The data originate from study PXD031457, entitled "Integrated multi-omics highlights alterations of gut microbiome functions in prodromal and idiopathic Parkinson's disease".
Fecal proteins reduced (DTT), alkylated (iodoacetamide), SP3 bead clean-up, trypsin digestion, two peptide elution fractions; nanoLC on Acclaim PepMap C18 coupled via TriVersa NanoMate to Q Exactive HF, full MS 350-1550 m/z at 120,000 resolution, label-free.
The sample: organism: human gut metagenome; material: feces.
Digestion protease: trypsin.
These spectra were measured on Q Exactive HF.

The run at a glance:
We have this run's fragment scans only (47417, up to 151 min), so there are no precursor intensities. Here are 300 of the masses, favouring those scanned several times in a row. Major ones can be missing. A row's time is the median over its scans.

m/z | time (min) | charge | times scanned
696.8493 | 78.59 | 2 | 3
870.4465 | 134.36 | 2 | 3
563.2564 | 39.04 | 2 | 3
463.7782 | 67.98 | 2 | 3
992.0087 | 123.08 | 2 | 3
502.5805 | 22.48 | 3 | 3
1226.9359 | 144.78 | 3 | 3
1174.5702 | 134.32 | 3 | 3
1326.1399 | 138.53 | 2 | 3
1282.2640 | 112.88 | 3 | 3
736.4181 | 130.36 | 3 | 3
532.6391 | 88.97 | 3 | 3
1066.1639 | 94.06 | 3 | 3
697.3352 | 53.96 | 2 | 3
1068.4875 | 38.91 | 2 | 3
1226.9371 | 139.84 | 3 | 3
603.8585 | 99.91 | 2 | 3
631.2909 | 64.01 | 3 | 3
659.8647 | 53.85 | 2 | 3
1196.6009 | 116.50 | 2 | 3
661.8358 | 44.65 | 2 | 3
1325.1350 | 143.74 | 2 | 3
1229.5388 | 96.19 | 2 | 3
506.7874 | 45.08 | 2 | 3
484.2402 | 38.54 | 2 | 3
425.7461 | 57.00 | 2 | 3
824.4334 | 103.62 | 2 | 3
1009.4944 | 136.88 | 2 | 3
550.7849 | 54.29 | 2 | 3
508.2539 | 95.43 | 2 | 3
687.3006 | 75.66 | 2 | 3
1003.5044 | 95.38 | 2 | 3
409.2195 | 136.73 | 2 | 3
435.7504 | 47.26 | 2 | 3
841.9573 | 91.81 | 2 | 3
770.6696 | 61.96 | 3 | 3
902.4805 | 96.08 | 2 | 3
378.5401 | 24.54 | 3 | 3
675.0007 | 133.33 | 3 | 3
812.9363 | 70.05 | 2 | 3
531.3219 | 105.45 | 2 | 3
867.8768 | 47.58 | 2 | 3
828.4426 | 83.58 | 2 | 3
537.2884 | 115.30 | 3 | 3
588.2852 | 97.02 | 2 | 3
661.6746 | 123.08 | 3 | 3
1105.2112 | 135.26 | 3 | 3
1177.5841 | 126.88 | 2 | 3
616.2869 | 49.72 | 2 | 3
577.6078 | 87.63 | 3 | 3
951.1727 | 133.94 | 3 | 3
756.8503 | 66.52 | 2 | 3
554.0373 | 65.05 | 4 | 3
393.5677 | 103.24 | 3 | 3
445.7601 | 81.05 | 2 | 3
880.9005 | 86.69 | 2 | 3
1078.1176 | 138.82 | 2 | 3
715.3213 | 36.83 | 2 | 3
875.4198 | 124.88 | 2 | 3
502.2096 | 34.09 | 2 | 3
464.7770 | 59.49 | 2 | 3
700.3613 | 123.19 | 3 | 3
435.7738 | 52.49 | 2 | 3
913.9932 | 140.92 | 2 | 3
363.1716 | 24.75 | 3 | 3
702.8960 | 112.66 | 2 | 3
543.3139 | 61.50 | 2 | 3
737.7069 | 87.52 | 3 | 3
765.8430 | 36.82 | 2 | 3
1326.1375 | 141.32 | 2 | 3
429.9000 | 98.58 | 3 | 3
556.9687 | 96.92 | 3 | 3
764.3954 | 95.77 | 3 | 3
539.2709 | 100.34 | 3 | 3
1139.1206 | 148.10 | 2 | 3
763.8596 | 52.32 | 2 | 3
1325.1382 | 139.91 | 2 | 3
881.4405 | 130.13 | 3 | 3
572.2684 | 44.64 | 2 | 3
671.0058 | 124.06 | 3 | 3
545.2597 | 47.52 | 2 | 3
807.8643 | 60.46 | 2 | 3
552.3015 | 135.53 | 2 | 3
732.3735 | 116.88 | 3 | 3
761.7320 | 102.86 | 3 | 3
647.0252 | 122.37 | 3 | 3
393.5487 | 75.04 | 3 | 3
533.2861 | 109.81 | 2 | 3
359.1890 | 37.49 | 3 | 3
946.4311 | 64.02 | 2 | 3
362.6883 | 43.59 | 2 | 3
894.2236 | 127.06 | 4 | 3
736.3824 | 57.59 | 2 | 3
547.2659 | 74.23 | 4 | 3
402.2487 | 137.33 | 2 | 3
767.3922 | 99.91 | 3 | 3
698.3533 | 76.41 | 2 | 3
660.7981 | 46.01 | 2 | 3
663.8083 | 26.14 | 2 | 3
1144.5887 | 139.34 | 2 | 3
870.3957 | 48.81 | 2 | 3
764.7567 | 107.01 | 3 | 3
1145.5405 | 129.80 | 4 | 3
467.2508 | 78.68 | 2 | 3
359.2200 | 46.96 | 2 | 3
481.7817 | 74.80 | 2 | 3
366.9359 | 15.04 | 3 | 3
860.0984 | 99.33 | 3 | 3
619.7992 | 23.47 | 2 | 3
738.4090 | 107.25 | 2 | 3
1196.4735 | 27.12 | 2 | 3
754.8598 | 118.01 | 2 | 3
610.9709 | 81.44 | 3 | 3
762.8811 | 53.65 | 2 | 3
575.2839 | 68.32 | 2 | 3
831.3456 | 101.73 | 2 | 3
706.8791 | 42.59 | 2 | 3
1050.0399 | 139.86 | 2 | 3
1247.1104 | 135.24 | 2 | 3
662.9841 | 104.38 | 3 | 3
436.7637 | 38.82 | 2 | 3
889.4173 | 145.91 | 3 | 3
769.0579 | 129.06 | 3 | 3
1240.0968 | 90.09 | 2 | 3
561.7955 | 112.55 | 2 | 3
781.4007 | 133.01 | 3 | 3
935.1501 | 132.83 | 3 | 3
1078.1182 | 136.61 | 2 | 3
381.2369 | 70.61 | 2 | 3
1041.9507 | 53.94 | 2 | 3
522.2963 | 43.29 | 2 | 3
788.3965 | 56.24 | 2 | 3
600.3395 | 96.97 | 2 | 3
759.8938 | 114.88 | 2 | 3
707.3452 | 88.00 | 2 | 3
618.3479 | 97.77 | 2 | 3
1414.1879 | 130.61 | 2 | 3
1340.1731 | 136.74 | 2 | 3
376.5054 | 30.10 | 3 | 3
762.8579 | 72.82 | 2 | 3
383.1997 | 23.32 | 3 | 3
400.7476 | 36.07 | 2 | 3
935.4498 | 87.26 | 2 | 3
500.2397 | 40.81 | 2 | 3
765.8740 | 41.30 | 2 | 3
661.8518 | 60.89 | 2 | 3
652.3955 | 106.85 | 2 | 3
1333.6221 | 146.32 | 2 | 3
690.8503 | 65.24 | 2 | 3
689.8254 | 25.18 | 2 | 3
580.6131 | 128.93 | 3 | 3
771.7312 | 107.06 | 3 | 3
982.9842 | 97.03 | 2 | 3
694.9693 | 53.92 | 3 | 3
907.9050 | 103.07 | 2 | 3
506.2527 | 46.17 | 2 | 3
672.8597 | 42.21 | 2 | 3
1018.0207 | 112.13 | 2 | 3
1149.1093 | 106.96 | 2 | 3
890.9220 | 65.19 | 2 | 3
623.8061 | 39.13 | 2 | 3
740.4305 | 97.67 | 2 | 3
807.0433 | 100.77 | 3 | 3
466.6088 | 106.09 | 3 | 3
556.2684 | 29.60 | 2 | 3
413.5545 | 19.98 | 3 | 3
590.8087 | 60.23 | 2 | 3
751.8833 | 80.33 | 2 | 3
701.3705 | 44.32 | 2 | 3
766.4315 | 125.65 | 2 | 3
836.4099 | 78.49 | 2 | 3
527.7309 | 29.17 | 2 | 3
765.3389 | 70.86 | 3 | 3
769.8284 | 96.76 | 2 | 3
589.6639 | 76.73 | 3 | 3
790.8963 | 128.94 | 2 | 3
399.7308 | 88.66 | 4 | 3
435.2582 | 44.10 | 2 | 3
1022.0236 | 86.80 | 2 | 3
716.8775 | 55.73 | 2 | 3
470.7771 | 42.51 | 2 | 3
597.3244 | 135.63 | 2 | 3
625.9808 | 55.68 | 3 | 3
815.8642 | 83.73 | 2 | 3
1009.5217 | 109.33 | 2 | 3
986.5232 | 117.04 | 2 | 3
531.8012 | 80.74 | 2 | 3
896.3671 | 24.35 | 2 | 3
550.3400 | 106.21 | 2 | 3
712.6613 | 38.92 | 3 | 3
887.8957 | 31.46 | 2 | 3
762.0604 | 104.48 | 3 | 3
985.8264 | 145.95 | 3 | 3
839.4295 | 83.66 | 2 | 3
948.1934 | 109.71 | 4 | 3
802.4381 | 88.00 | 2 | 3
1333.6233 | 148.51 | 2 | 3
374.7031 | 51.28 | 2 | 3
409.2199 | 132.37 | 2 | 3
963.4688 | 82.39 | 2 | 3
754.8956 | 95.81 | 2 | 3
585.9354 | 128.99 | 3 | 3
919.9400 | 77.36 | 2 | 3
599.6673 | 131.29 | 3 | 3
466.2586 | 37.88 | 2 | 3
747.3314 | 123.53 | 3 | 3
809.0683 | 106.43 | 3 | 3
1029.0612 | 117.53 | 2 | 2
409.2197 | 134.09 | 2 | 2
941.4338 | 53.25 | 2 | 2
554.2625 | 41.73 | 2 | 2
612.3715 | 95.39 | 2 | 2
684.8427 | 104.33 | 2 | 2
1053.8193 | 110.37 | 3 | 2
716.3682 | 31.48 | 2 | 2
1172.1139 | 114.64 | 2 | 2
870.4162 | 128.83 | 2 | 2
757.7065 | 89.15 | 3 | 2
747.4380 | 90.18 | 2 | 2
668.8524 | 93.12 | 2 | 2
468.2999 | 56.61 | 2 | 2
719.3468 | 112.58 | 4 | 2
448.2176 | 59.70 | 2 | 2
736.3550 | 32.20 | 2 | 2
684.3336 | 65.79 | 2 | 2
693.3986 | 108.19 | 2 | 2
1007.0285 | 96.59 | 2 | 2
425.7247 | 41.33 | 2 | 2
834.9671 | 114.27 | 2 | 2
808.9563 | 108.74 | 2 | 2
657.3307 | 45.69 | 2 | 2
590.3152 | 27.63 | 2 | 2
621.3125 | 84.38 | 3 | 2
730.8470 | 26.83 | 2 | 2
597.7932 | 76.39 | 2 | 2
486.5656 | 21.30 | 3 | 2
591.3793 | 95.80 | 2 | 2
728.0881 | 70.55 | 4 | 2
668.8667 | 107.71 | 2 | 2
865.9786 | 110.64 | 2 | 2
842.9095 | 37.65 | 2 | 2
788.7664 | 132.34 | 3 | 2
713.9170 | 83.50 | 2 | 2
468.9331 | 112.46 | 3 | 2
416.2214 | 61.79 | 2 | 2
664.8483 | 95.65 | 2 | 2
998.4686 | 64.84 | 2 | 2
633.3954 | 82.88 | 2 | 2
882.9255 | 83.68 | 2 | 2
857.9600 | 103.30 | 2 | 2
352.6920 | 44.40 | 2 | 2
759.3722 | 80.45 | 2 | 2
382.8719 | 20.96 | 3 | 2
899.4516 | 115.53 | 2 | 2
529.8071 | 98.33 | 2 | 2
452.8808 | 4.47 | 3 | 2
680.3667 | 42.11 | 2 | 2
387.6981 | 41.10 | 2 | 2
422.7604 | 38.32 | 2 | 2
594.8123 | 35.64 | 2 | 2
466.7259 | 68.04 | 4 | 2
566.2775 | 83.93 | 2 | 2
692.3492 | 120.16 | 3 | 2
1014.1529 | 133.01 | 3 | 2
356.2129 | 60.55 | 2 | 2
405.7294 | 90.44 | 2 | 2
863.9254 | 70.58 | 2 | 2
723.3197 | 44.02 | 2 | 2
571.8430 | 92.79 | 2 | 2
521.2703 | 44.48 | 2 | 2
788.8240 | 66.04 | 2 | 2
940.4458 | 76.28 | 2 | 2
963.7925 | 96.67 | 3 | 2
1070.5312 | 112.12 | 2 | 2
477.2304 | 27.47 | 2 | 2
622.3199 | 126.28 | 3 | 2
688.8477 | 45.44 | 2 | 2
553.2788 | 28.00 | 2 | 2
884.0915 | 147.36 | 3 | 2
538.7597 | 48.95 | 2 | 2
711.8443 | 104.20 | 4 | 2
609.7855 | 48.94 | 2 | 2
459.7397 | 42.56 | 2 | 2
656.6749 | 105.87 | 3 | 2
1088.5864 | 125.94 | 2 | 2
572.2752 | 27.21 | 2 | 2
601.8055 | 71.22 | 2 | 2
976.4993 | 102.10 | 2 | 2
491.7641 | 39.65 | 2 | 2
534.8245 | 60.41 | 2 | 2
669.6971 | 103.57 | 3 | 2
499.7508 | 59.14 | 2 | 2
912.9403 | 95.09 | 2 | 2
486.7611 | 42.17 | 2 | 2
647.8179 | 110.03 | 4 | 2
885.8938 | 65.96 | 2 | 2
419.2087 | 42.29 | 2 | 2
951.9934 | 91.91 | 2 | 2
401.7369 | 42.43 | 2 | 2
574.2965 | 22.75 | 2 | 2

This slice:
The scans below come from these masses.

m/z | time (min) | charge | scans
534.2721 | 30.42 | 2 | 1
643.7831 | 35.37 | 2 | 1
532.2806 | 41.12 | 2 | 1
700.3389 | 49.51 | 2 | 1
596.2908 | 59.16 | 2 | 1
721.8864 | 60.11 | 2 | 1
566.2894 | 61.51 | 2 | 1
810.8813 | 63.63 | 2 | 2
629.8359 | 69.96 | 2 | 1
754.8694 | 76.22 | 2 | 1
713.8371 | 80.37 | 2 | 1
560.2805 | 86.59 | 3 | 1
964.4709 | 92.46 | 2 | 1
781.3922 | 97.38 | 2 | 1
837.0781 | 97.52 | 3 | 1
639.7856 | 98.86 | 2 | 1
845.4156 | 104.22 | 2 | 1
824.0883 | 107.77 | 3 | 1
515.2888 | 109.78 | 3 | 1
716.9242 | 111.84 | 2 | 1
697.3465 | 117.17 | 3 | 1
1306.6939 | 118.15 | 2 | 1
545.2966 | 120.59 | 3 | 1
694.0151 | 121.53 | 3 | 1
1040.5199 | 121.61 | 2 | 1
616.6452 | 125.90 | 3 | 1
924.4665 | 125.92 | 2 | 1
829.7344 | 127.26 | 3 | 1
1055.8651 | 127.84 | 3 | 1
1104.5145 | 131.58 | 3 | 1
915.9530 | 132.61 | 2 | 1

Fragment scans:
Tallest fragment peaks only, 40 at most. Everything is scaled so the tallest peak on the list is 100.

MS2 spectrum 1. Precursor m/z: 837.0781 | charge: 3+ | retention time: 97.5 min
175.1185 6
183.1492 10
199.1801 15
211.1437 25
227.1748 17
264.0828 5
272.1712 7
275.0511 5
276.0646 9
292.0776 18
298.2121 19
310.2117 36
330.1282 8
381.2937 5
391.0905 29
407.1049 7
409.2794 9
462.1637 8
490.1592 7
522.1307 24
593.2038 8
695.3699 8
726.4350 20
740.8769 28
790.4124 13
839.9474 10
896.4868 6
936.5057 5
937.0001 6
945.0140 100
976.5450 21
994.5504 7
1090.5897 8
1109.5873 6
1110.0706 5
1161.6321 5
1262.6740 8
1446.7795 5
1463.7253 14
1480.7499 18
Candidate peptides: {"MC[Carbamidomethyl]DDVPLVVPEVNAEDALNRPR": "99%"}
Assigned peaks: y17²⁺ (945.01); VPL internal (310.21); C[Carbamidomethyl]DD internal (391.09); y13²⁺ (740.88); PL internal (211.14); b4 (522.13); y6 (726.44); b2 (292.08); y13 (1480.75); y13-NH3 (1463.73); y14²⁺ (790.41); PL-CO internal (183.15); y15²⁺ (839.95); C[Carbamidomethyl]D internal (276.06); VPLV internal (409.28); DDV internal (330.13); C[Carbamidomethyl]DDV internal (490.16); b3 (407.10); y2 (272.17); y18²⁺ (994.55); y16²⁺ (896.49); y17-NH3²⁺ 13C (937.00); y1 (175.12); y17-NH3²⁺ (936.51); a2 (264.08)

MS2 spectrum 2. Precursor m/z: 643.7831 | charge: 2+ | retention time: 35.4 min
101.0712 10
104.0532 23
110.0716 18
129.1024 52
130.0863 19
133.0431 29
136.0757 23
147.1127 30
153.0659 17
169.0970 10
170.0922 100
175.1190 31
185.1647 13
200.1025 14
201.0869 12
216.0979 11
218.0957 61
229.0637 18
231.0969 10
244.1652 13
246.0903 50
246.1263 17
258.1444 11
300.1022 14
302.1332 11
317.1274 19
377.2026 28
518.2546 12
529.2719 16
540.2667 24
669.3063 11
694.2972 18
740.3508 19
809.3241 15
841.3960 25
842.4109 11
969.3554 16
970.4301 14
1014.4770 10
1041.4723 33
Candidate peptides: {"NMAETAEYTEK": "99%"}
Assigned peaks: a2 (218.10); y1-H2O (129.10); b2 (246.09); y9 (1041.47); y1 (147.11); y3 (377.20); y7 (841.40); y4 (540.27); immonium Y (136.08); immonium M (104.05); b3 (317.13); y1-NH3 (130.09); y6 (740.35); b2-NH3 (229.06); y8 (970.43); b3-NH3 (300.10); AE internal (201.09); AET internal (302.13); y2-H2O (258.14); y5 (669.31); ET internal (231.10)

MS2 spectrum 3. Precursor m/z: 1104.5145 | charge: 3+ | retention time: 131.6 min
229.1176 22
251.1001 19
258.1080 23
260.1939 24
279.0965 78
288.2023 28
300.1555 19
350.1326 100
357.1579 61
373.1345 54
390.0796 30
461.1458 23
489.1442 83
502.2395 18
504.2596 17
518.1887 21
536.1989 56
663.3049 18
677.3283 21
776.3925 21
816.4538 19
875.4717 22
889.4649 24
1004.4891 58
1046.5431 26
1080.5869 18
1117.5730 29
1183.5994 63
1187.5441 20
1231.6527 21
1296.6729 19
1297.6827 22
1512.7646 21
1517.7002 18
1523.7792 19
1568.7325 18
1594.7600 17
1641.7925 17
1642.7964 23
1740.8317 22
Candidate peptides: {"YDAADIYEC[Carbamidomethyl]PVC[Carbamidomethyl]IVESEIHMVQALEDIK isolated at M+1": "90%"}
Assigned peaks: b3 (350.13); b2 (279.10); y10 (1183.60); C[Carbamidomethyl]PV internal (357.16); b5 (536.20); y9 (1046.54); y2 (260.19); DAA internal (258.11); y14 13C (1642.80); y11 13C (1297.68); y15 (1740.83); y13 (1512.76); b5-H2O (518.19); y7 (816.45); y11 (1296.67); a2 (251.10); y4 (504.26); y14 (1641.79)

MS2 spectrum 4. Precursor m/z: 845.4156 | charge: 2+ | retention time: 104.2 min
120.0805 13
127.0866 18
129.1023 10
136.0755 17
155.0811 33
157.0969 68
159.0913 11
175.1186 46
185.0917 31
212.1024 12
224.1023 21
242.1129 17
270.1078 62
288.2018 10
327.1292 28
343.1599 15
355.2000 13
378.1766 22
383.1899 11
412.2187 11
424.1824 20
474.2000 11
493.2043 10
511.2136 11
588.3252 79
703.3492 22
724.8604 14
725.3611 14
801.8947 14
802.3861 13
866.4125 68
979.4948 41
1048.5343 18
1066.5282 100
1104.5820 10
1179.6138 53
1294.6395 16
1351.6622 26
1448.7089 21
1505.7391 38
Candidate peptides: {"SPGPGDLSIYDNWIR": "99%"}
Assigned peaks: y8 (1066.53); y4 (588.33); a2 (157.10); y6 (866.41); PGD internal (270.11); y9 (1179.61); y1 (175.12); y7 (979.49); y13 (1505.74); PG internal (155.08); b2 (185.09); GPGD internal (327.13); y11 (1351.66); y5 (703.35); b5-H2O (378.18); y12 (1448.71); b3-H2O (224.10); PGPGD internal (424.18); PG-CO internal (127.09); b3 (242.11); immonium Y (136.08); y10 (1294.64); y12²⁺ 13C (725.36); y14²⁺ (801.89); y12²⁺ (724.86); GPG internal (212.10); PGDL internal (383.19); b6 (511.21); immonium W (159.09); y2 (288.20); b6-H2O (493.20)

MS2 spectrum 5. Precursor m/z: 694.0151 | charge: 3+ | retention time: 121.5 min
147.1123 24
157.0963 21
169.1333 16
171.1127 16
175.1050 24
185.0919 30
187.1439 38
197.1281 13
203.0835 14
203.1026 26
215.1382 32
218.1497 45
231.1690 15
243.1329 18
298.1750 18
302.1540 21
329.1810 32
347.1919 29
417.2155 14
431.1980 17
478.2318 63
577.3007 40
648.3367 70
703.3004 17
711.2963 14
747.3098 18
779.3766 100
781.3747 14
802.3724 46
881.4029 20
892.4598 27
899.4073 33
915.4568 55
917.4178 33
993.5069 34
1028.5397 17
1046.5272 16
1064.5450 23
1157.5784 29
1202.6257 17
Candidate peptides: {"TTLGSDDGLGVATIMAVMEAK": "99%"}
Assigned peaks: y7 (779.38); y6 (648.34); y4 (478.23); y2 (218.15); y5 (577.30); TL-CO internal (187.14); y9 (993.51); b10-H2O (899.41); b10 (917.42); TL internal (215.14); y3-H2O (329.18); b2-H2O (185.09); y3 (347.19); y8 (892.46); b2 (203.10); y1 (147.11); a2 (175.11); y10 (1064.55); MAV internal (302.15); GV internal (157.10); b3-H2O (298.18); b8 (747.31); AVME internal (431.20); y12-H2O (1202.63); LG internal (171.11); y10-H2O (1046.53); MA internal (203.08); ATIM internal (417.22); TL-H2O internal (197.13)

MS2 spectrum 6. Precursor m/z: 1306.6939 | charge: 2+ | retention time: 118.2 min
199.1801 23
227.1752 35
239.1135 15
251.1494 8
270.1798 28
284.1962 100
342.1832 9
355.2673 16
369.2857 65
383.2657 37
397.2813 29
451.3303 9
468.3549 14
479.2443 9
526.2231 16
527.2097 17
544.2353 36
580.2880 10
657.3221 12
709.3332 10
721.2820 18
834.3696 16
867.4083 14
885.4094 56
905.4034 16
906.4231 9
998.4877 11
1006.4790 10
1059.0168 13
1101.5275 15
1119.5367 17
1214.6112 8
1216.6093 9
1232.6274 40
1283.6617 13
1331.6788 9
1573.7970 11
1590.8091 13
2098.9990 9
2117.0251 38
Candidate peptides: {"LLGIVPEANDGHLATLLPMLHTESA": "90%"}
Assigned peaks: b3 (284.20); a4 (369.29); y8 (885.41); y20 (2117.03); LGIV internal (383.27); y5 (544.24); b2 (227.18); b4 (397.28); GIV internal (270.18); a2 (199.18); PEAND internal (527.21); y5-H2O (526.22); HT internal (239.11); y8-H2O (867.41); y12 (1283.66); y15 (1590.81); y20²⁺ (1059.02); y6 (657.32); y9 (998.49); PMLHTE internal (709.33); PMLHT internal (580.29); LPM internal (342.18); PMLH internal (479.24); y20-H2O (2099.00); HL internal (251.15)

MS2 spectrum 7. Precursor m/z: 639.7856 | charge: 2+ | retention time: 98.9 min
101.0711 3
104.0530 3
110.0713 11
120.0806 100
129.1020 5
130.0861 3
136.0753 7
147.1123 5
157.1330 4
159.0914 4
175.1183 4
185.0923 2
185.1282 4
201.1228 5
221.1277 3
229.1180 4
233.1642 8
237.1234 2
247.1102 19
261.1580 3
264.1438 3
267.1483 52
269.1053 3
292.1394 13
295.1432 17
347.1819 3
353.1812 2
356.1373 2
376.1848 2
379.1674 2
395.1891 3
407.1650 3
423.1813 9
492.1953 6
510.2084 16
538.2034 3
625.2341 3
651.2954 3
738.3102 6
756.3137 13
Candidate peptides: not identified

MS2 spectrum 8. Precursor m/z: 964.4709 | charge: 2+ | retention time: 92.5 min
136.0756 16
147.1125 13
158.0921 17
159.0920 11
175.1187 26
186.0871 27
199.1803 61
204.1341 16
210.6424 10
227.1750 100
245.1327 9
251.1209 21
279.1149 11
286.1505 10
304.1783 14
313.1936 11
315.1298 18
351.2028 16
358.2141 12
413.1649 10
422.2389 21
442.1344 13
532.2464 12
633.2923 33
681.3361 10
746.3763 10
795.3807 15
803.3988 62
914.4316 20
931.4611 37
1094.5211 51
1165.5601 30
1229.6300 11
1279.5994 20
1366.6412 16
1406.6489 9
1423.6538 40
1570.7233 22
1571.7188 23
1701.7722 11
Candidate peptides: {"ILMFGSNAYQGLTNDQR": "99%"}
Assigned peaks: b2 (227.18); y7 (803.40); a2 (199.18); y9 (1094.52); y13 (1423.65); y8 (931.46); y5 (633.29); y10 (1165.56); y1 (175.12); y14 13C (1571.72); y14 (1570.72); MF-CO internal (251.12); y8-NH3 (914.43); y11 (1279.60); y1-NH3 (158.09); immonium Y (136.08); y12 (1366.64); y4 (532.25); b3 (358.21); MF internal (279.11); y15 (1701.77); y6 (746.38); y2-NH3 (286.15); LM internal (245.13)
Another precursor seems to contribute: NAEEQSTDFINC[Carbamidomethyl]VAFGK/2 at m/z 965.44, with y1 (147.11); b2 (186.09); y2 (204.13); b3 (315.13); y3 (351.20); y4 (422.24); y6 (681.34); y7 (795.38)

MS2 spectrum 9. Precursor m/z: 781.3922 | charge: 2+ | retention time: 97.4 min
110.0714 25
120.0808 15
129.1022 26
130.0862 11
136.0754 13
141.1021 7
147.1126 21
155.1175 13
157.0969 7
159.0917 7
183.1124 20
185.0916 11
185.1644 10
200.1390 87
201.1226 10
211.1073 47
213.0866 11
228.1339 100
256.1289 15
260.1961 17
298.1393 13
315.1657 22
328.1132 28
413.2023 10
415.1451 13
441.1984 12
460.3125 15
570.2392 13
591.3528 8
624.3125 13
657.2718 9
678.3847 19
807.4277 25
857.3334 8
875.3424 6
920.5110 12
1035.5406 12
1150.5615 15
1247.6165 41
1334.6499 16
Candidate peptides: {"NLSPDDIESMSILK": "99%"}
Assigned peaks: b2 (228.13); a2 (200.14); b2-NH3 (211.11); y11 (1247.62); PDD internal (328.11); y1-H2O (129.10); y7 (807.43); b3 (315.17); y1 (147.11); LS-H2O internal (183.11); y6 (678.38); y2 (260.20); y12 (1334.65); y10 (1150.56); y4 (460.31); b3-NH3 (298.14); y11²⁺ (624.31); SPDD internal (415.15); PDDIE internal (570.24); y8 (920.51); y9 (1035.54); PDDI internal (441.20); SP internal (185.09); PD internal (213.09); y1-NH3 (130.09); LS internal (201.12); LSPD internal (413.20); PDDIES internal (657.27); y5 (591.35); SP-CO internal (157.10)

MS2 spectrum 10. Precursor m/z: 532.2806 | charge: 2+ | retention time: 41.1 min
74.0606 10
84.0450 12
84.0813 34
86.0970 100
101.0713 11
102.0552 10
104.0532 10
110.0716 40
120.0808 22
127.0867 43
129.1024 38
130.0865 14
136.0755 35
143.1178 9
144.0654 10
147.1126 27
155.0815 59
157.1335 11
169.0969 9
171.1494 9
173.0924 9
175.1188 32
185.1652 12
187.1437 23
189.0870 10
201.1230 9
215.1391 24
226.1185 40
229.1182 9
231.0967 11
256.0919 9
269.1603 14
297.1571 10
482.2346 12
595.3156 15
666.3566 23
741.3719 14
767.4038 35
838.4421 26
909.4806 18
Candidate peptides: {"GPAATALYGSR": "99%"}
Assigned peaks: immonium L/I (86.10); b2 (155.08); a2 (127.09); b3 (226.12); y7 (767.40); immonium Y (136.08); y1 (175.12); y8 (838.44); y6 (666.36); y9 (909.48); y5 (595.32); a4 (269.16); y4 (482.23); immonium T (74.06); b4 (297.16); PA internal (169.10); AT internal (173.09)

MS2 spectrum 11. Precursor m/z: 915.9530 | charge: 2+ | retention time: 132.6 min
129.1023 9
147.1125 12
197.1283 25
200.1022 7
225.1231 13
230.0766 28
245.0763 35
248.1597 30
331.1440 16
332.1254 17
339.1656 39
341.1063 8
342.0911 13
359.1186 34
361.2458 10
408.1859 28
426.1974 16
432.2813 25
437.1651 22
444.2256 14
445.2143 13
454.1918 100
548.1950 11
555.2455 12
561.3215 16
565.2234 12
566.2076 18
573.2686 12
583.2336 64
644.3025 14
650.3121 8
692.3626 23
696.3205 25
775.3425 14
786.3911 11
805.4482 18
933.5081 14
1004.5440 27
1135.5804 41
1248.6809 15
Candidate peptides: {"[Gln->pyro-Glu]-QINDEIMAQIMEAITK": "99%"}
Assigned peaks: b4 (454.19); b5 (583.23); y10 (1135.58); b3 (339.17); DE internal (245.08); NDE internal (359.12); y2 (248.16); ND internal (230.08); y9 (1004.54); b6 (696.32); a2 (197.13); y4 (432.28); y6 (692.36); b4-NH3 (437.17); b5-NH3 (566.21); y7 (805.45); MEA internal (332.13); MAQ internal (331.14); y5 (561.32); a4 (426.20); y8 (933.51); IMAQ internal (444.23); EIMA internal (445.21); b2 (225.12); b5-H2O (565.22); y1 (147.11); y3 (361.25); y1-H2O (129.10); NDE-H2O internal (341.11); AQ internal (200.10)

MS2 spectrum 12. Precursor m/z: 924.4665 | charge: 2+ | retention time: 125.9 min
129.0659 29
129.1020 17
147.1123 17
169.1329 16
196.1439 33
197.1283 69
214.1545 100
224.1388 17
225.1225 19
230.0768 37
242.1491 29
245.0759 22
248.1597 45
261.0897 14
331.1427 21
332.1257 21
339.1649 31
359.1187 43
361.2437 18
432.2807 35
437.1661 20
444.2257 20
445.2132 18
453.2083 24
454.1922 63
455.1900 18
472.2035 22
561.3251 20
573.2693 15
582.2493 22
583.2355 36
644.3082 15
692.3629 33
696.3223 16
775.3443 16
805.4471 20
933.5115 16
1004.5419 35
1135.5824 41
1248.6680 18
Relative to scan 11, the neutral mass is about 17.03 Da heavier. Recurring here: scan 11's y3, y4, y5, y6, y7, y8, y9 and y10. Moved by the same mass: that scan's b2 to 242.15.
Candidate peptides: {"QINDEIMAQIMEAITK": "99%"}
Assigned peaks: a2 (214.15); b4-NH3 (454.19); y2 (248.16); NDE internal (359.12); y10 (1135.58); ND internal (230.08); b5-NH3 (583.24); y4 (432.28); y9 (1004.54); y6 (692.36); b3-NH3 (339.16); b2 (242.15); b4-H2O (453.21); DE internal (245.08); INDE internal (472.20); b5-H2O (582.25); MAQ internal (331.14); MEA internal (332.13); IMAQ internal (444.23); y5 (561.33); y7 (805.45); b2-NH3 (225.12); EIMA internal (445.21); y11 (1248.67); y3 (361.24); b2-H2O (224.14); y1 (147.11); y1-H2O (129.10); y8 (933.51); b6-NH3 (696.32); ME internal (261.09)

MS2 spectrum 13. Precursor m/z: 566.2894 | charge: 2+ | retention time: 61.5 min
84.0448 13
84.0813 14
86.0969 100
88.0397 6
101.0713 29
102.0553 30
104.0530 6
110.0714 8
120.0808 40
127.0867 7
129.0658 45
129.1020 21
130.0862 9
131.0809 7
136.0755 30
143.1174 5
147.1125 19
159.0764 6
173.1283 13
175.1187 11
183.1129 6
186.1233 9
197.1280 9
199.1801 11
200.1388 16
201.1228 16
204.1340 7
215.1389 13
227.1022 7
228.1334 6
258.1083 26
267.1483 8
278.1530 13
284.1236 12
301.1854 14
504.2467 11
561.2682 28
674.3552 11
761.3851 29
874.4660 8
Candidate peptides: {"GAEISLGPEMK": "99%"}
Assigned peaks: immonium L/I (86.10); b2 (129.07); immonium E (102.06); a2 (101.07); y7 (761.39); y5 (561.27); b3 (258.11); y1-H2O (129.10); y1 (147.11); IS internal (201.12); immonium K-NH3 (84.08); immonium E-H2O (84.04); y2 (278.15); IS-CO internal (173.13); GPE internal (284.12); y4 (504.25); y6 (674.36); y1-NH3 (130.09); y8 (874.47); PE internal (227.10); immonium M (104.05); IS-H2O internal (183.11)

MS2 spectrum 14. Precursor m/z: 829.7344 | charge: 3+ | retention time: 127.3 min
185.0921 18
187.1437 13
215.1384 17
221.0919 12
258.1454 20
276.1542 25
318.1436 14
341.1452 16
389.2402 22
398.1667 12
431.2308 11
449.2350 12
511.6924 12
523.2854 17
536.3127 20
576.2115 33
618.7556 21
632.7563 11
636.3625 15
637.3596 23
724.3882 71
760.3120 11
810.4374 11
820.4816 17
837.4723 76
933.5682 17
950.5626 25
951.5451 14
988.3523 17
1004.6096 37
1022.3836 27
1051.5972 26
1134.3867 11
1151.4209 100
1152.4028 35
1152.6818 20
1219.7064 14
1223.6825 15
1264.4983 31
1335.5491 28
Candidate peptides: {"YGNDDDRADEIATTLLSTFLEK": "99%"}
Assigned peaks: b10 (1151.42); y7 (837.47); y6 (724.39); b10²⁺ (576.21); b11 (1264.50); b12 (1335.55); b9 (1022.38); y9 (1051.60); y2 (276.15); y8 (950.56); y5 (637.36); y3 (389.24); y2-H2O (258.15); y4 (536.31); TL internal (215.14); y11 (1223.68); TL-CO internal (187.14); b2 (221.09); b9²⁺ (511.69); b14-H2O²⁺ (760.31); b10-NH3 (1134.39); b11²⁺ (632.76)

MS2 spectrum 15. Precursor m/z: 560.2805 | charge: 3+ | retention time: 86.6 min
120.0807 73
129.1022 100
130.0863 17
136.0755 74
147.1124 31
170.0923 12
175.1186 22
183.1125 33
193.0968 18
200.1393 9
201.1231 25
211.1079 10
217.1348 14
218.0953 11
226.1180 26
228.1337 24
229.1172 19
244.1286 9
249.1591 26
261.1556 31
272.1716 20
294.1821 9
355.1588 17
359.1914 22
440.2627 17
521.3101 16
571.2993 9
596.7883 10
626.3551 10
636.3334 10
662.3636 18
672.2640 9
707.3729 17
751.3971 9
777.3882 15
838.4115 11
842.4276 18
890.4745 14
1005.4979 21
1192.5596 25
Candidate peptides: {"LNMKPQEMADFLNK": "99%"}
Assigned peaks: y1-H2O (129.10); immonium F (120.08); y1 (147.11); y2 (261.16); y10 (1192.56); b2 (228.13); y1-NH3 (130.09); y6 (707.37); PQE internal (355.16); y4 (521.31); y7 (838.41); b2-NH3 (211.11); y10²⁺ (596.79); y5 (636.33); PQEMAD internal (672.26); a2 (200.14); y2-NH3 (244.13)

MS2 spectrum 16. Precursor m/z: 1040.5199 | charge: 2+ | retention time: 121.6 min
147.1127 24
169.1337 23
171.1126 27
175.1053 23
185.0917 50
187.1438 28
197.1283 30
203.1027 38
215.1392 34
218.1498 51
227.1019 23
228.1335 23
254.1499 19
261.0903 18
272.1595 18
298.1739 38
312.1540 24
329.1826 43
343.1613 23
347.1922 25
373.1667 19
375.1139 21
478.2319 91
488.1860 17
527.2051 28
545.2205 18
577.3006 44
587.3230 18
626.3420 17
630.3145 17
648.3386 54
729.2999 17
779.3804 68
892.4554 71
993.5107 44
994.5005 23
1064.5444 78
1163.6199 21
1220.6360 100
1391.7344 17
The same neutral mass as scan 5, in a different charge state and at about the same time. The peaks in common include scan 5's y3, y4, y5, y6, y7, y8, y9 and y10.
Candidate peptides: {"TTLGSDDGLGVATIMAVMEAK": "99%"}
Assigned peaks: y12 (1220.64); y4 (478.23); y10 (1064.54); y8 (892.46); y7 (779.38); y6 (648.34); y2 (218.15); b2-H2O (185.09); y5 (577.30); y9 (993.51); y3-H2O (329.18); b3-H2O (298.17); b2 (203.10); TL internal (215.14); TL-H2O internal (197.13); TL-CO internal (187.14); LG internal (171.11); y3 (347.19); y1 (147.11); GLG internal (228.13); a2 (175.11); DGLG internal (343.16); GSDD internal (375.11); y11 (1163.62); TLG-H2O internal (254.15); TLG internal (272.16); ME internal (261.09); b8-H2O (729.30)

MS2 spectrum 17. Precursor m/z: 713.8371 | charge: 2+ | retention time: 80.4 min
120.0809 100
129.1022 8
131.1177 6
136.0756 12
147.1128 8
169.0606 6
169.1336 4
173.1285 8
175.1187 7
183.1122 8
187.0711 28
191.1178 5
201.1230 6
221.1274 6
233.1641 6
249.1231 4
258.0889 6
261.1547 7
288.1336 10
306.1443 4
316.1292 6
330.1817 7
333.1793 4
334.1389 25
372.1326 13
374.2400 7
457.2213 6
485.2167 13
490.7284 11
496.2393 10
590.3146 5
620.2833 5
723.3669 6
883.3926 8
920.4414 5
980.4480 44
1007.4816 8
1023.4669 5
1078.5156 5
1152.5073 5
Candidate peptides: {"EGFIPC[Carbamidomethyl]NLYGEK": "99%"}
Assigned peaks: immonium F (120.08); y8 (980.45); b2 (187.07); b3 (334.14); PC[Carbamidomethyl]N internal (372.13); IPC[Carbamidomethyl]N internal (485.22); immonium Y (136.08); y8²⁺ (490.73); y4 (496.24); y1 (147.11); y1-H2O (129.10); y7 (883.39); b2-H2O (169.06); b3-H2O (316.13); y6 (723.37); PC[Carbamidomethyl] internal (258.09); y3 (333.18); a3 (306.14)

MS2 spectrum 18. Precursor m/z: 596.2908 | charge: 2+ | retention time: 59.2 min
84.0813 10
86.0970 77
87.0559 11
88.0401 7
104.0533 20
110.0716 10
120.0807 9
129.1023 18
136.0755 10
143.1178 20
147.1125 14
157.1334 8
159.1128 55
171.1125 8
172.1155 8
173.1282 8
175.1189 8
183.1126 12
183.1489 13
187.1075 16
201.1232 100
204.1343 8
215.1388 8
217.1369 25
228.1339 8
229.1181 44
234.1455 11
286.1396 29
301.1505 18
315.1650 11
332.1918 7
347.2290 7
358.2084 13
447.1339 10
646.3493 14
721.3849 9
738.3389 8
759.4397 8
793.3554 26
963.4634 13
Candidate peptides: {"DLGITDS[Formyl]DISK": "55%", "DLGIT[Formyl]DSDISK": "35%"}
These differ only in where the modification sits.
Assigned peaks for the leading candidate: a2 (201.12); immonium L/I (86.10); b2 (229.12); b3 (286.14); y7 (793.36); LG-CO internal (143.12); y1-H2O (129.10); y1 (147.11); y9 (963.46); y2 (234.15); TDS[Formyl]D internal (447.13); immonium K-NH3 (84.08); LG internal (171.11); IT internal (215.14); y3 (347.23); a1 (88.04)

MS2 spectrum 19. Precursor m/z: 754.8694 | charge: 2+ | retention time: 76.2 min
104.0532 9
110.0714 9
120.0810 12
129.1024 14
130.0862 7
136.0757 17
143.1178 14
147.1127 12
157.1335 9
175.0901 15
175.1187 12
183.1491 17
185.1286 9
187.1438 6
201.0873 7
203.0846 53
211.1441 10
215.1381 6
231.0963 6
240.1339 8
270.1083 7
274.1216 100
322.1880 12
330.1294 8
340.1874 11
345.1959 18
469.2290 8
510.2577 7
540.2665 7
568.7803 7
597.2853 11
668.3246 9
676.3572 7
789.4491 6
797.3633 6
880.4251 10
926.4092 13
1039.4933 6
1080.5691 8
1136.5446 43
Candidate peptides: {"MAAVPIEEASFTDK": "99%"}
Assigned peaks: b3 (274.12); b2 (203.08); y10 (1136.54); PI-CO internal (183.15); a2 (175.09); y1-H2O (129.10); y8 (926.41); y1 (147.11); immonium F (120.08); y5 (597.29); PIE internal (340.19); PI internal (211.14); immonium M (104.05); y6 (668.32); EEA internal (330.13); PIEE internal (469.23); y10²⁺ (568.78); y4 (510.26); EA internal (201.09); PIEEA internal (540.27); y1-NH3 (130.09); y9 (1039.49); y7 (797.36)

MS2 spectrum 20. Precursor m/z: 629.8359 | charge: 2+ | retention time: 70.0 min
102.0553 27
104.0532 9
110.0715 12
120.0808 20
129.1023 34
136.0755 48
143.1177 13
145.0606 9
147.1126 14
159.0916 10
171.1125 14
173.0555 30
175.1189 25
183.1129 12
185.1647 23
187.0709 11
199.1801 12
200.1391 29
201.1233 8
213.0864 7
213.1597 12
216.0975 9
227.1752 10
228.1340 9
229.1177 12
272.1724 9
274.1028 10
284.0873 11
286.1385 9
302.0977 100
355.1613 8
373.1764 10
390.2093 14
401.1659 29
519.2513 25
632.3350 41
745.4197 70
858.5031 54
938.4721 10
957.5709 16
Candidate peptides: unassigned

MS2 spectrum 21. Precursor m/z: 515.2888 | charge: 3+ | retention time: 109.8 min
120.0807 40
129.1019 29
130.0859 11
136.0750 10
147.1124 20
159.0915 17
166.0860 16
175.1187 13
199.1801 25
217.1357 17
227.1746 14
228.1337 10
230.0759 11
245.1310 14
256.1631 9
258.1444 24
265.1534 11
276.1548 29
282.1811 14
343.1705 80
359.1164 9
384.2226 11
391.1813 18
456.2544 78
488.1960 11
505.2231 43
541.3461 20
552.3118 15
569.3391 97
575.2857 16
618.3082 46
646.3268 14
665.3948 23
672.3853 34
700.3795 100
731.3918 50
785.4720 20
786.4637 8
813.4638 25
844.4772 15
Candidate peptides: not identified

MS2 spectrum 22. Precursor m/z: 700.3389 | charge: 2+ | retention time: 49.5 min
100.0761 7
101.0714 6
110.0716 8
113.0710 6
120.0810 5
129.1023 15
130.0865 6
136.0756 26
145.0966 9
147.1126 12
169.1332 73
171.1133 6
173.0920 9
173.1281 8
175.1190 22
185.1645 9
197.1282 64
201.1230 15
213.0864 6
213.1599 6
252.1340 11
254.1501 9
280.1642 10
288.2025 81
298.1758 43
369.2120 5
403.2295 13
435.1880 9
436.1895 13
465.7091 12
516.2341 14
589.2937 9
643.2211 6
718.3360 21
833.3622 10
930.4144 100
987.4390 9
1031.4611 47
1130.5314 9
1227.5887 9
Candidate peptides: {"ATPVTPDEADDIR": "99%"}
Assigned peaks: y8 (930.41); y2 (288.20); PV-CO internal (169.13); PV internal (197.13); y9 (1031.46); TPV internal (298.18); y1 (175.12); y6 (718.34); VT internal (201.12); y9²⁺ (516.23); y3 (403.23); y8²⁺ (465.71); b3-H2O (252.13); y7 (833.36); TPV-H2O internal (280.16); y11 (1227.59); a2 (145.10); y5 (589.29); y10 (1130.53); b2 (173.09); VT-CO internal (173.13); PDEADD internal (643.22); PD internal (213.09); b4 (369.21)

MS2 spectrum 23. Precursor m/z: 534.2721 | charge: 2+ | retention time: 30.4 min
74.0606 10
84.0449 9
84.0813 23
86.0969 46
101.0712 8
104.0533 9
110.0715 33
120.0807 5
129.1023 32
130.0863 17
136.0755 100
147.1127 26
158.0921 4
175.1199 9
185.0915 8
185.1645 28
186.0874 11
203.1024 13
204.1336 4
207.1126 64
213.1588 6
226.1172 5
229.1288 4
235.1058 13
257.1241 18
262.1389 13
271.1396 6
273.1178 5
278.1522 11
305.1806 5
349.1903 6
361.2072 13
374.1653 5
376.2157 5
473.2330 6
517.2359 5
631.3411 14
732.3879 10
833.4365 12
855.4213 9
Candidate peptides: {"AYTTGNVVDK": "99%"}
Assigned peaks: immonium Y (136.08); a2 (207.11); y1-H2O (129.10); y1 (147.11); immonium K-NH3 (84.08); y1-NH3 (130.09); y6 (631.34); y2 (262.14); y3 (361.21); TT internal (203.10); b2 (235.11); y8 (833.44); immonium T (74.06); y7 (732.39); TT-H2O internal (185.09); GNV internal (271.14); TGN internal (273.12); TTGN internal (374.17)

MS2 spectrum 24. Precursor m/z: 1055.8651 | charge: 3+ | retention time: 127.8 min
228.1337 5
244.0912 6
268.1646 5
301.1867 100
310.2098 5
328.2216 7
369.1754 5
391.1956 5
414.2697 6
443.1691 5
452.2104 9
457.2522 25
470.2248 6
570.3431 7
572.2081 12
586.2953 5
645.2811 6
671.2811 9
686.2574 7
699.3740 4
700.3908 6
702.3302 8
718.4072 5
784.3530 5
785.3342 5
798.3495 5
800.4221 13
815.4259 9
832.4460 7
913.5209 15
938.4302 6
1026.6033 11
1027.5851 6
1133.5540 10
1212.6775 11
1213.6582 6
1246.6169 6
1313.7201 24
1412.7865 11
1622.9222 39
Candidate peptides: {"TILYNLNPC[Carbamidomethyl]ANEVIATMLGNFQDGTIPGK isolated at M+1": "90%"}
Assigned peaks: y3 (301.19); PC[Carbamidomethyl]ANE internal (572.21); y11 (1133.55); y8 (815.43); PC[Carbamidomethyl]ANEV internal (671.28); b3 (328.22); b7 (832.45); y4 (414.27); b6-H2O (700.39); b3-H2O (310.21); IPG internal (268.16); LYN internal (391.20); NPC[Carbamidomethyl]A internal (443.17); b6 (718.41)

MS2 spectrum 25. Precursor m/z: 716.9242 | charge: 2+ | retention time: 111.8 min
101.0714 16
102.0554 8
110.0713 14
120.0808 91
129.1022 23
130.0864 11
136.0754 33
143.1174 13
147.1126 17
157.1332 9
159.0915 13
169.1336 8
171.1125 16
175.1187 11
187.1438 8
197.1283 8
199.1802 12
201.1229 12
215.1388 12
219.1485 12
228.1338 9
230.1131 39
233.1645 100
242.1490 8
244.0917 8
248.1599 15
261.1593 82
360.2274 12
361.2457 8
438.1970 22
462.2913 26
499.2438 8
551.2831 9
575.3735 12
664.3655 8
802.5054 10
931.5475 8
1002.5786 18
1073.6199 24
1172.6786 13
Candidate peptides: {"LFVAAENLLTLTK": "99%"}
Assigned peaks: a2 (233.16); immonium F (120.08); b2 (261.16); y4 (462.29); y10 (1073.62); y1-H2O (129.10); y9 (1002.58); y1 (147.11); VA internal (171.11); y2 (248.16); y11 (1172.68); VA-CO internal (143.12); b3 (360.23); y5 (575.37); LT internal (215.14); y1-NH3 (130.09); y7 (802.51); NL internal (228.13); immonium E (102.06); y3 (361.25); y8 (931.55); VAA internal (242.15); EN internal (244.09); LT-H2O internal (197.13); LT-CO internal (187.14)

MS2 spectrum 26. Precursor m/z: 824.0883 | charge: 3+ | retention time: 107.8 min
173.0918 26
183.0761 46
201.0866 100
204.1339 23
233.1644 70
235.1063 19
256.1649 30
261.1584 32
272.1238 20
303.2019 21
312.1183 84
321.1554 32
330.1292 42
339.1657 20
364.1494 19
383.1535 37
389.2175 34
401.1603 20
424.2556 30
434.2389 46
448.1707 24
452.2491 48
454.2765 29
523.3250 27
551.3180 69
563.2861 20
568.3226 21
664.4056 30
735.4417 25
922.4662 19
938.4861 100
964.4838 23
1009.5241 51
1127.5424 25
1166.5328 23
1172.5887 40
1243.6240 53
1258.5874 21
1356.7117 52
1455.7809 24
Candidate peptides: {"EAEAYPGPSLVIAYAPC[Carbamidomethyl]INHGLK": "99%"}
Assigned peaks: y8 (938.49); b2 (201.09); b3-H2O (312.12); PGPSLV internal (551.32); y11 (1243.62); y12 (1356.71); y9 (1009.52); PGPSL internal (452.25); b2-H2O (183.08); b3 (330.13); y10 (1172.59); b4-H2O (383.15); y4 (454.28); a2 (173.09); y13 (1455.78); y5 (568.32); AEA internal (272.12); PGPS internal (339.17); AY internal (235.11); EAY internal (364.15)

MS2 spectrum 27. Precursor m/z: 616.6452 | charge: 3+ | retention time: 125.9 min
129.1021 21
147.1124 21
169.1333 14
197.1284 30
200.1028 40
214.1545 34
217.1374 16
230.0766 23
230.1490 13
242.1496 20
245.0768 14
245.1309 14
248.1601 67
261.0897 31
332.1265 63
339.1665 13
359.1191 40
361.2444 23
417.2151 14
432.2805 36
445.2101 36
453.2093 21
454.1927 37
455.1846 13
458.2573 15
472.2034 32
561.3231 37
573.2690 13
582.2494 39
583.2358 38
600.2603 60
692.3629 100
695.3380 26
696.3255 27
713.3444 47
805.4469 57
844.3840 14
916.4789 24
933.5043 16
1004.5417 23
The same neutral mass as scan 12, in a different charge state and at about the same time. Shared peaks include scan 12's y2, y3, y4, y5, y6, y7, y8 and y9.
Candidate peptides: {"QINDEIMAQIMEAITK": "99%"}
Assigned peaks: y6 (692.36); y2 (248.16); MEA internal (332.13); b5 (600.26); y7 (805.45); b6 (713.34); AQ internal (200.10); NDE internal (359.12); b5-H2O (582.25); b5-NH3 (583.24); b4-NH3 (454.19); y5 (561.32); y4 (432.28); EIMA internal (445.21); a2 (214.15); INDE internal (472.20); ME internal (261.09); b6-H2O (695.34); y8-NH3 (916.48); ND internal (230.08); y3 (361.24); y9 (1004.54); y1 (147.11); y1-H2O (129.10); b4-H2O (453.21); b2 (242.15); y8 (933.50); IM-CO internal (217.14); IM internal (245.13); DE internal (245.08); b7 (844.38); y2-H2O (230.15); b3-NH3 (339.17)

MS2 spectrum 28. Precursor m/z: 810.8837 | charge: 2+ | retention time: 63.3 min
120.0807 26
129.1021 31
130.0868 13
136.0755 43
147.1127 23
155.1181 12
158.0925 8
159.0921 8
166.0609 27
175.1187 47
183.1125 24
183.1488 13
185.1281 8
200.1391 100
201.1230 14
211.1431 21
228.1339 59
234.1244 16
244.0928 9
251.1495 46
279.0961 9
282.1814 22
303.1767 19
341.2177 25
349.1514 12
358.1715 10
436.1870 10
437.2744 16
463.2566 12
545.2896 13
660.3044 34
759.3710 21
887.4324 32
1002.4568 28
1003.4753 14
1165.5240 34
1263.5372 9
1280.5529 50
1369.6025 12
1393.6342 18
Candidate peptides: {"NLLDYDQVNNEQR": "99%"}
Assigned peaks: a2 (200.14); b2 (228.13); y10 (1280.55); y1 (175.12); immonium Y (136.08); y5 (660.30); y9 (1165.52); y7 (887.43); y8 (1002.46); b3 (341.22); y6 (759.37); y2 (303.18); y11 (1393.63); DY internal (279.10); DQ internal (244.09); y1-NH3 (158.09)

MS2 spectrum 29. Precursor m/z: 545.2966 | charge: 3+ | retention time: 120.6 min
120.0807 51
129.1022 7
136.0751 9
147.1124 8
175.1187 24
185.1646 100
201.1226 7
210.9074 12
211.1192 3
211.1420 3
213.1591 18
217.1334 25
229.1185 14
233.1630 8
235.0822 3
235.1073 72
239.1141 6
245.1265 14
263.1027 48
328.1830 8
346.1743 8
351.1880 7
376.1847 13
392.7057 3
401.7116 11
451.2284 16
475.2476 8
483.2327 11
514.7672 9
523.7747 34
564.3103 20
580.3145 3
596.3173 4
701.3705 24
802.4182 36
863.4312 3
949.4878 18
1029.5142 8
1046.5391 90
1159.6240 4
Candidate peptides: {"VIDFLPFTHIFER": "99%"}
Assigned peaks: a2 (185.16); y8 (1046.54); DF-CO internal (235.11); immonium F (120.08); DF internal (263.10); y6 (802.42); y8²⁺ (523.77); PF-CO internal (217.13); y5 (701.37); y1 (175.12); y4 (564.31); y7 (949.49); b2 (213.16); y3 (451.23); ID internal (229.12); PF internal (245.13); IDF internal (376.18); PFTH internal (483.23); y6²⁺ (401.71); y8-H2O²⁺ (514.77); PFT internal (346.17); b4 (475.25); y8-NH3 (1029.51); b3 (328.18); y5²⁺ (351.19); ID-CO internal (201.12); TH internal (239.11); y9 (1159.62); PFTHI internal (596.32); LP internal (211.14); y6-H2O²⁺ (392.71); TH-CO internal (211.12); y9²⁺ (580.31)

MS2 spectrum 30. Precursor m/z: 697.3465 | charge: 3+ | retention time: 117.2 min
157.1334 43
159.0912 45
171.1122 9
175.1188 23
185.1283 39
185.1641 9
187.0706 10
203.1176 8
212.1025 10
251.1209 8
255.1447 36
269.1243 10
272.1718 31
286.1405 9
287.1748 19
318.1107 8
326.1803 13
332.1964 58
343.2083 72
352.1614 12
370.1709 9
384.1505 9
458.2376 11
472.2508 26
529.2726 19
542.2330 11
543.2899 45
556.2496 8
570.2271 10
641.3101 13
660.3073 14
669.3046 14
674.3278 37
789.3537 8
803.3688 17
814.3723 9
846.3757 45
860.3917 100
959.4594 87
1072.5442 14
Candidate peptides: {"AIFMPNGTWIVGEMAEAPR": "99%"}
Assigned peaks: y8 (860.39); y9 (959.46); y3 (343.21); b3 (332.20); y5 (543.29); immonium W (159.09); a2 (157.13); b2 (185.13); b6 (674.33); y2-NH3 (255.14); y2 (272.17); y4 (472.25); y1 (175.12); y7 (803.37); y10 (1072.54); y3-NH3 (326.18); GTWI internal (458.24); PN internal (212.10); PNG internal (269.12); GE internal (187.07); PNGT internal (370.17); VGE internal (286.14); GEM internal (318.11); PNGTW internal (556.25)

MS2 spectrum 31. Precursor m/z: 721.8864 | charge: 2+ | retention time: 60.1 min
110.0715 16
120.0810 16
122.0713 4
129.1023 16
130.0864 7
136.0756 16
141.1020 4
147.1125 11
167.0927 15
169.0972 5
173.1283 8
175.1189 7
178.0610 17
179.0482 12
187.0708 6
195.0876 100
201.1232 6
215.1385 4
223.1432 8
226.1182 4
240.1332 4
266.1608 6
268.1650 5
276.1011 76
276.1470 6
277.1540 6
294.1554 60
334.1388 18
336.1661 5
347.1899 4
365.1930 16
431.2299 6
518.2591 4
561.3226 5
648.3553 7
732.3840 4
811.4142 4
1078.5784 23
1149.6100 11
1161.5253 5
Candidate peptides: {"GHVAPGLYSTLAEK": "99%"}
Assigned peaks: b2 (195.09); b3 (294.16); y10 (1078.58); immonium Y (136.08); immonium H (110.07); y1-H2O (129.10); b4 (365.19); a2 (167.09); y1 (147.11); y11 (1149.61); y1-NH3 (130.09); y6 (648.36); b3-H2O (276.15); PGLY internal (431.23); LY internal (277.15); a3 (266.16); VAP internal (268.17); AP internal (169.10); y5 (561.32); y3 (347.19); AP-CO internal (141.10); TL internal (215.14); y7 (811.41); PGLYS internal (518.26); APG internal (226.12)

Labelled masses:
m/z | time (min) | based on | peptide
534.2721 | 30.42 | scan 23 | AYTTGNVVDK
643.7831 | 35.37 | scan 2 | NMAETAEYTEK
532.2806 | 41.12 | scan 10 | GPAATALYGSR
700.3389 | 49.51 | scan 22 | ATPVTPDEADDIR
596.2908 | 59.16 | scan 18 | DLGITDS[Formyl]DISK (site uncertain)
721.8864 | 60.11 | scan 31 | GHVAPGLYSTLAEK
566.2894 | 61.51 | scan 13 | GAEISLGPEMK
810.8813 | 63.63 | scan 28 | NLLDYDQVNNEQR
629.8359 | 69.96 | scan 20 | unknown
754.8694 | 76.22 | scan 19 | MAAVPIEEASFTDK
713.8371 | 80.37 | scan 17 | EGFIPC[Carbamidomethyl]NLYGEK
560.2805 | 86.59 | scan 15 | LNMKPQEMADFLNK
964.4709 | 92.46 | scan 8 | ILMFGSNAYQGLTNDQR
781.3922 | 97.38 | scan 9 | NLSPDDIESMSILK
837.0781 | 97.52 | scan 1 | MC[Carbamidomethyl]DDVPLVVPEVNAEDALNRPR
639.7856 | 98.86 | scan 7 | unknown
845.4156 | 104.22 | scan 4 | SPGPGDLSIYDNWIR
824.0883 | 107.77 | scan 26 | EAEAYPGPSLVIAYAPC[Carbamidomethyl]INHGLK
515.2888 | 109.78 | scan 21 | unknown
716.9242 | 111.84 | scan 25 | LFVAAENLLTLTK
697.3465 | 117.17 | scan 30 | AIFMPNGTWIVGEMAEAPR
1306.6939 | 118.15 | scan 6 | LLGIVPEANDGHLATLLPMLHTESA
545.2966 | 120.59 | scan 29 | VIDFLPFTHIFER
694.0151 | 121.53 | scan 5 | TTLGSDDGLGVATIMAVMEAK
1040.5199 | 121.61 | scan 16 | TTLGSDDGLGVATIMAVMEAK
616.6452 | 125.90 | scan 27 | QINDEIMAQIMEAITK
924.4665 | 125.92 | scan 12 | QINDEIMAQIMEAITK
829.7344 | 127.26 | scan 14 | YGNDDDRADEIATTLLSTFLEK
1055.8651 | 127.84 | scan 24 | TILYNLNPC[Carbamidomethyl]ANEVIATMLGNFQDGTIPGK isolated at M+1
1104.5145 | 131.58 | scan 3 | YDAADIYEC[Carbamidomethyl]PVC[Carbamidomethyl]IVESEIHMVQALEDIK isolated at M+1
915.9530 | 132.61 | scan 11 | [Gln->pyro-Glu]-QINDEIMAQIMEAITK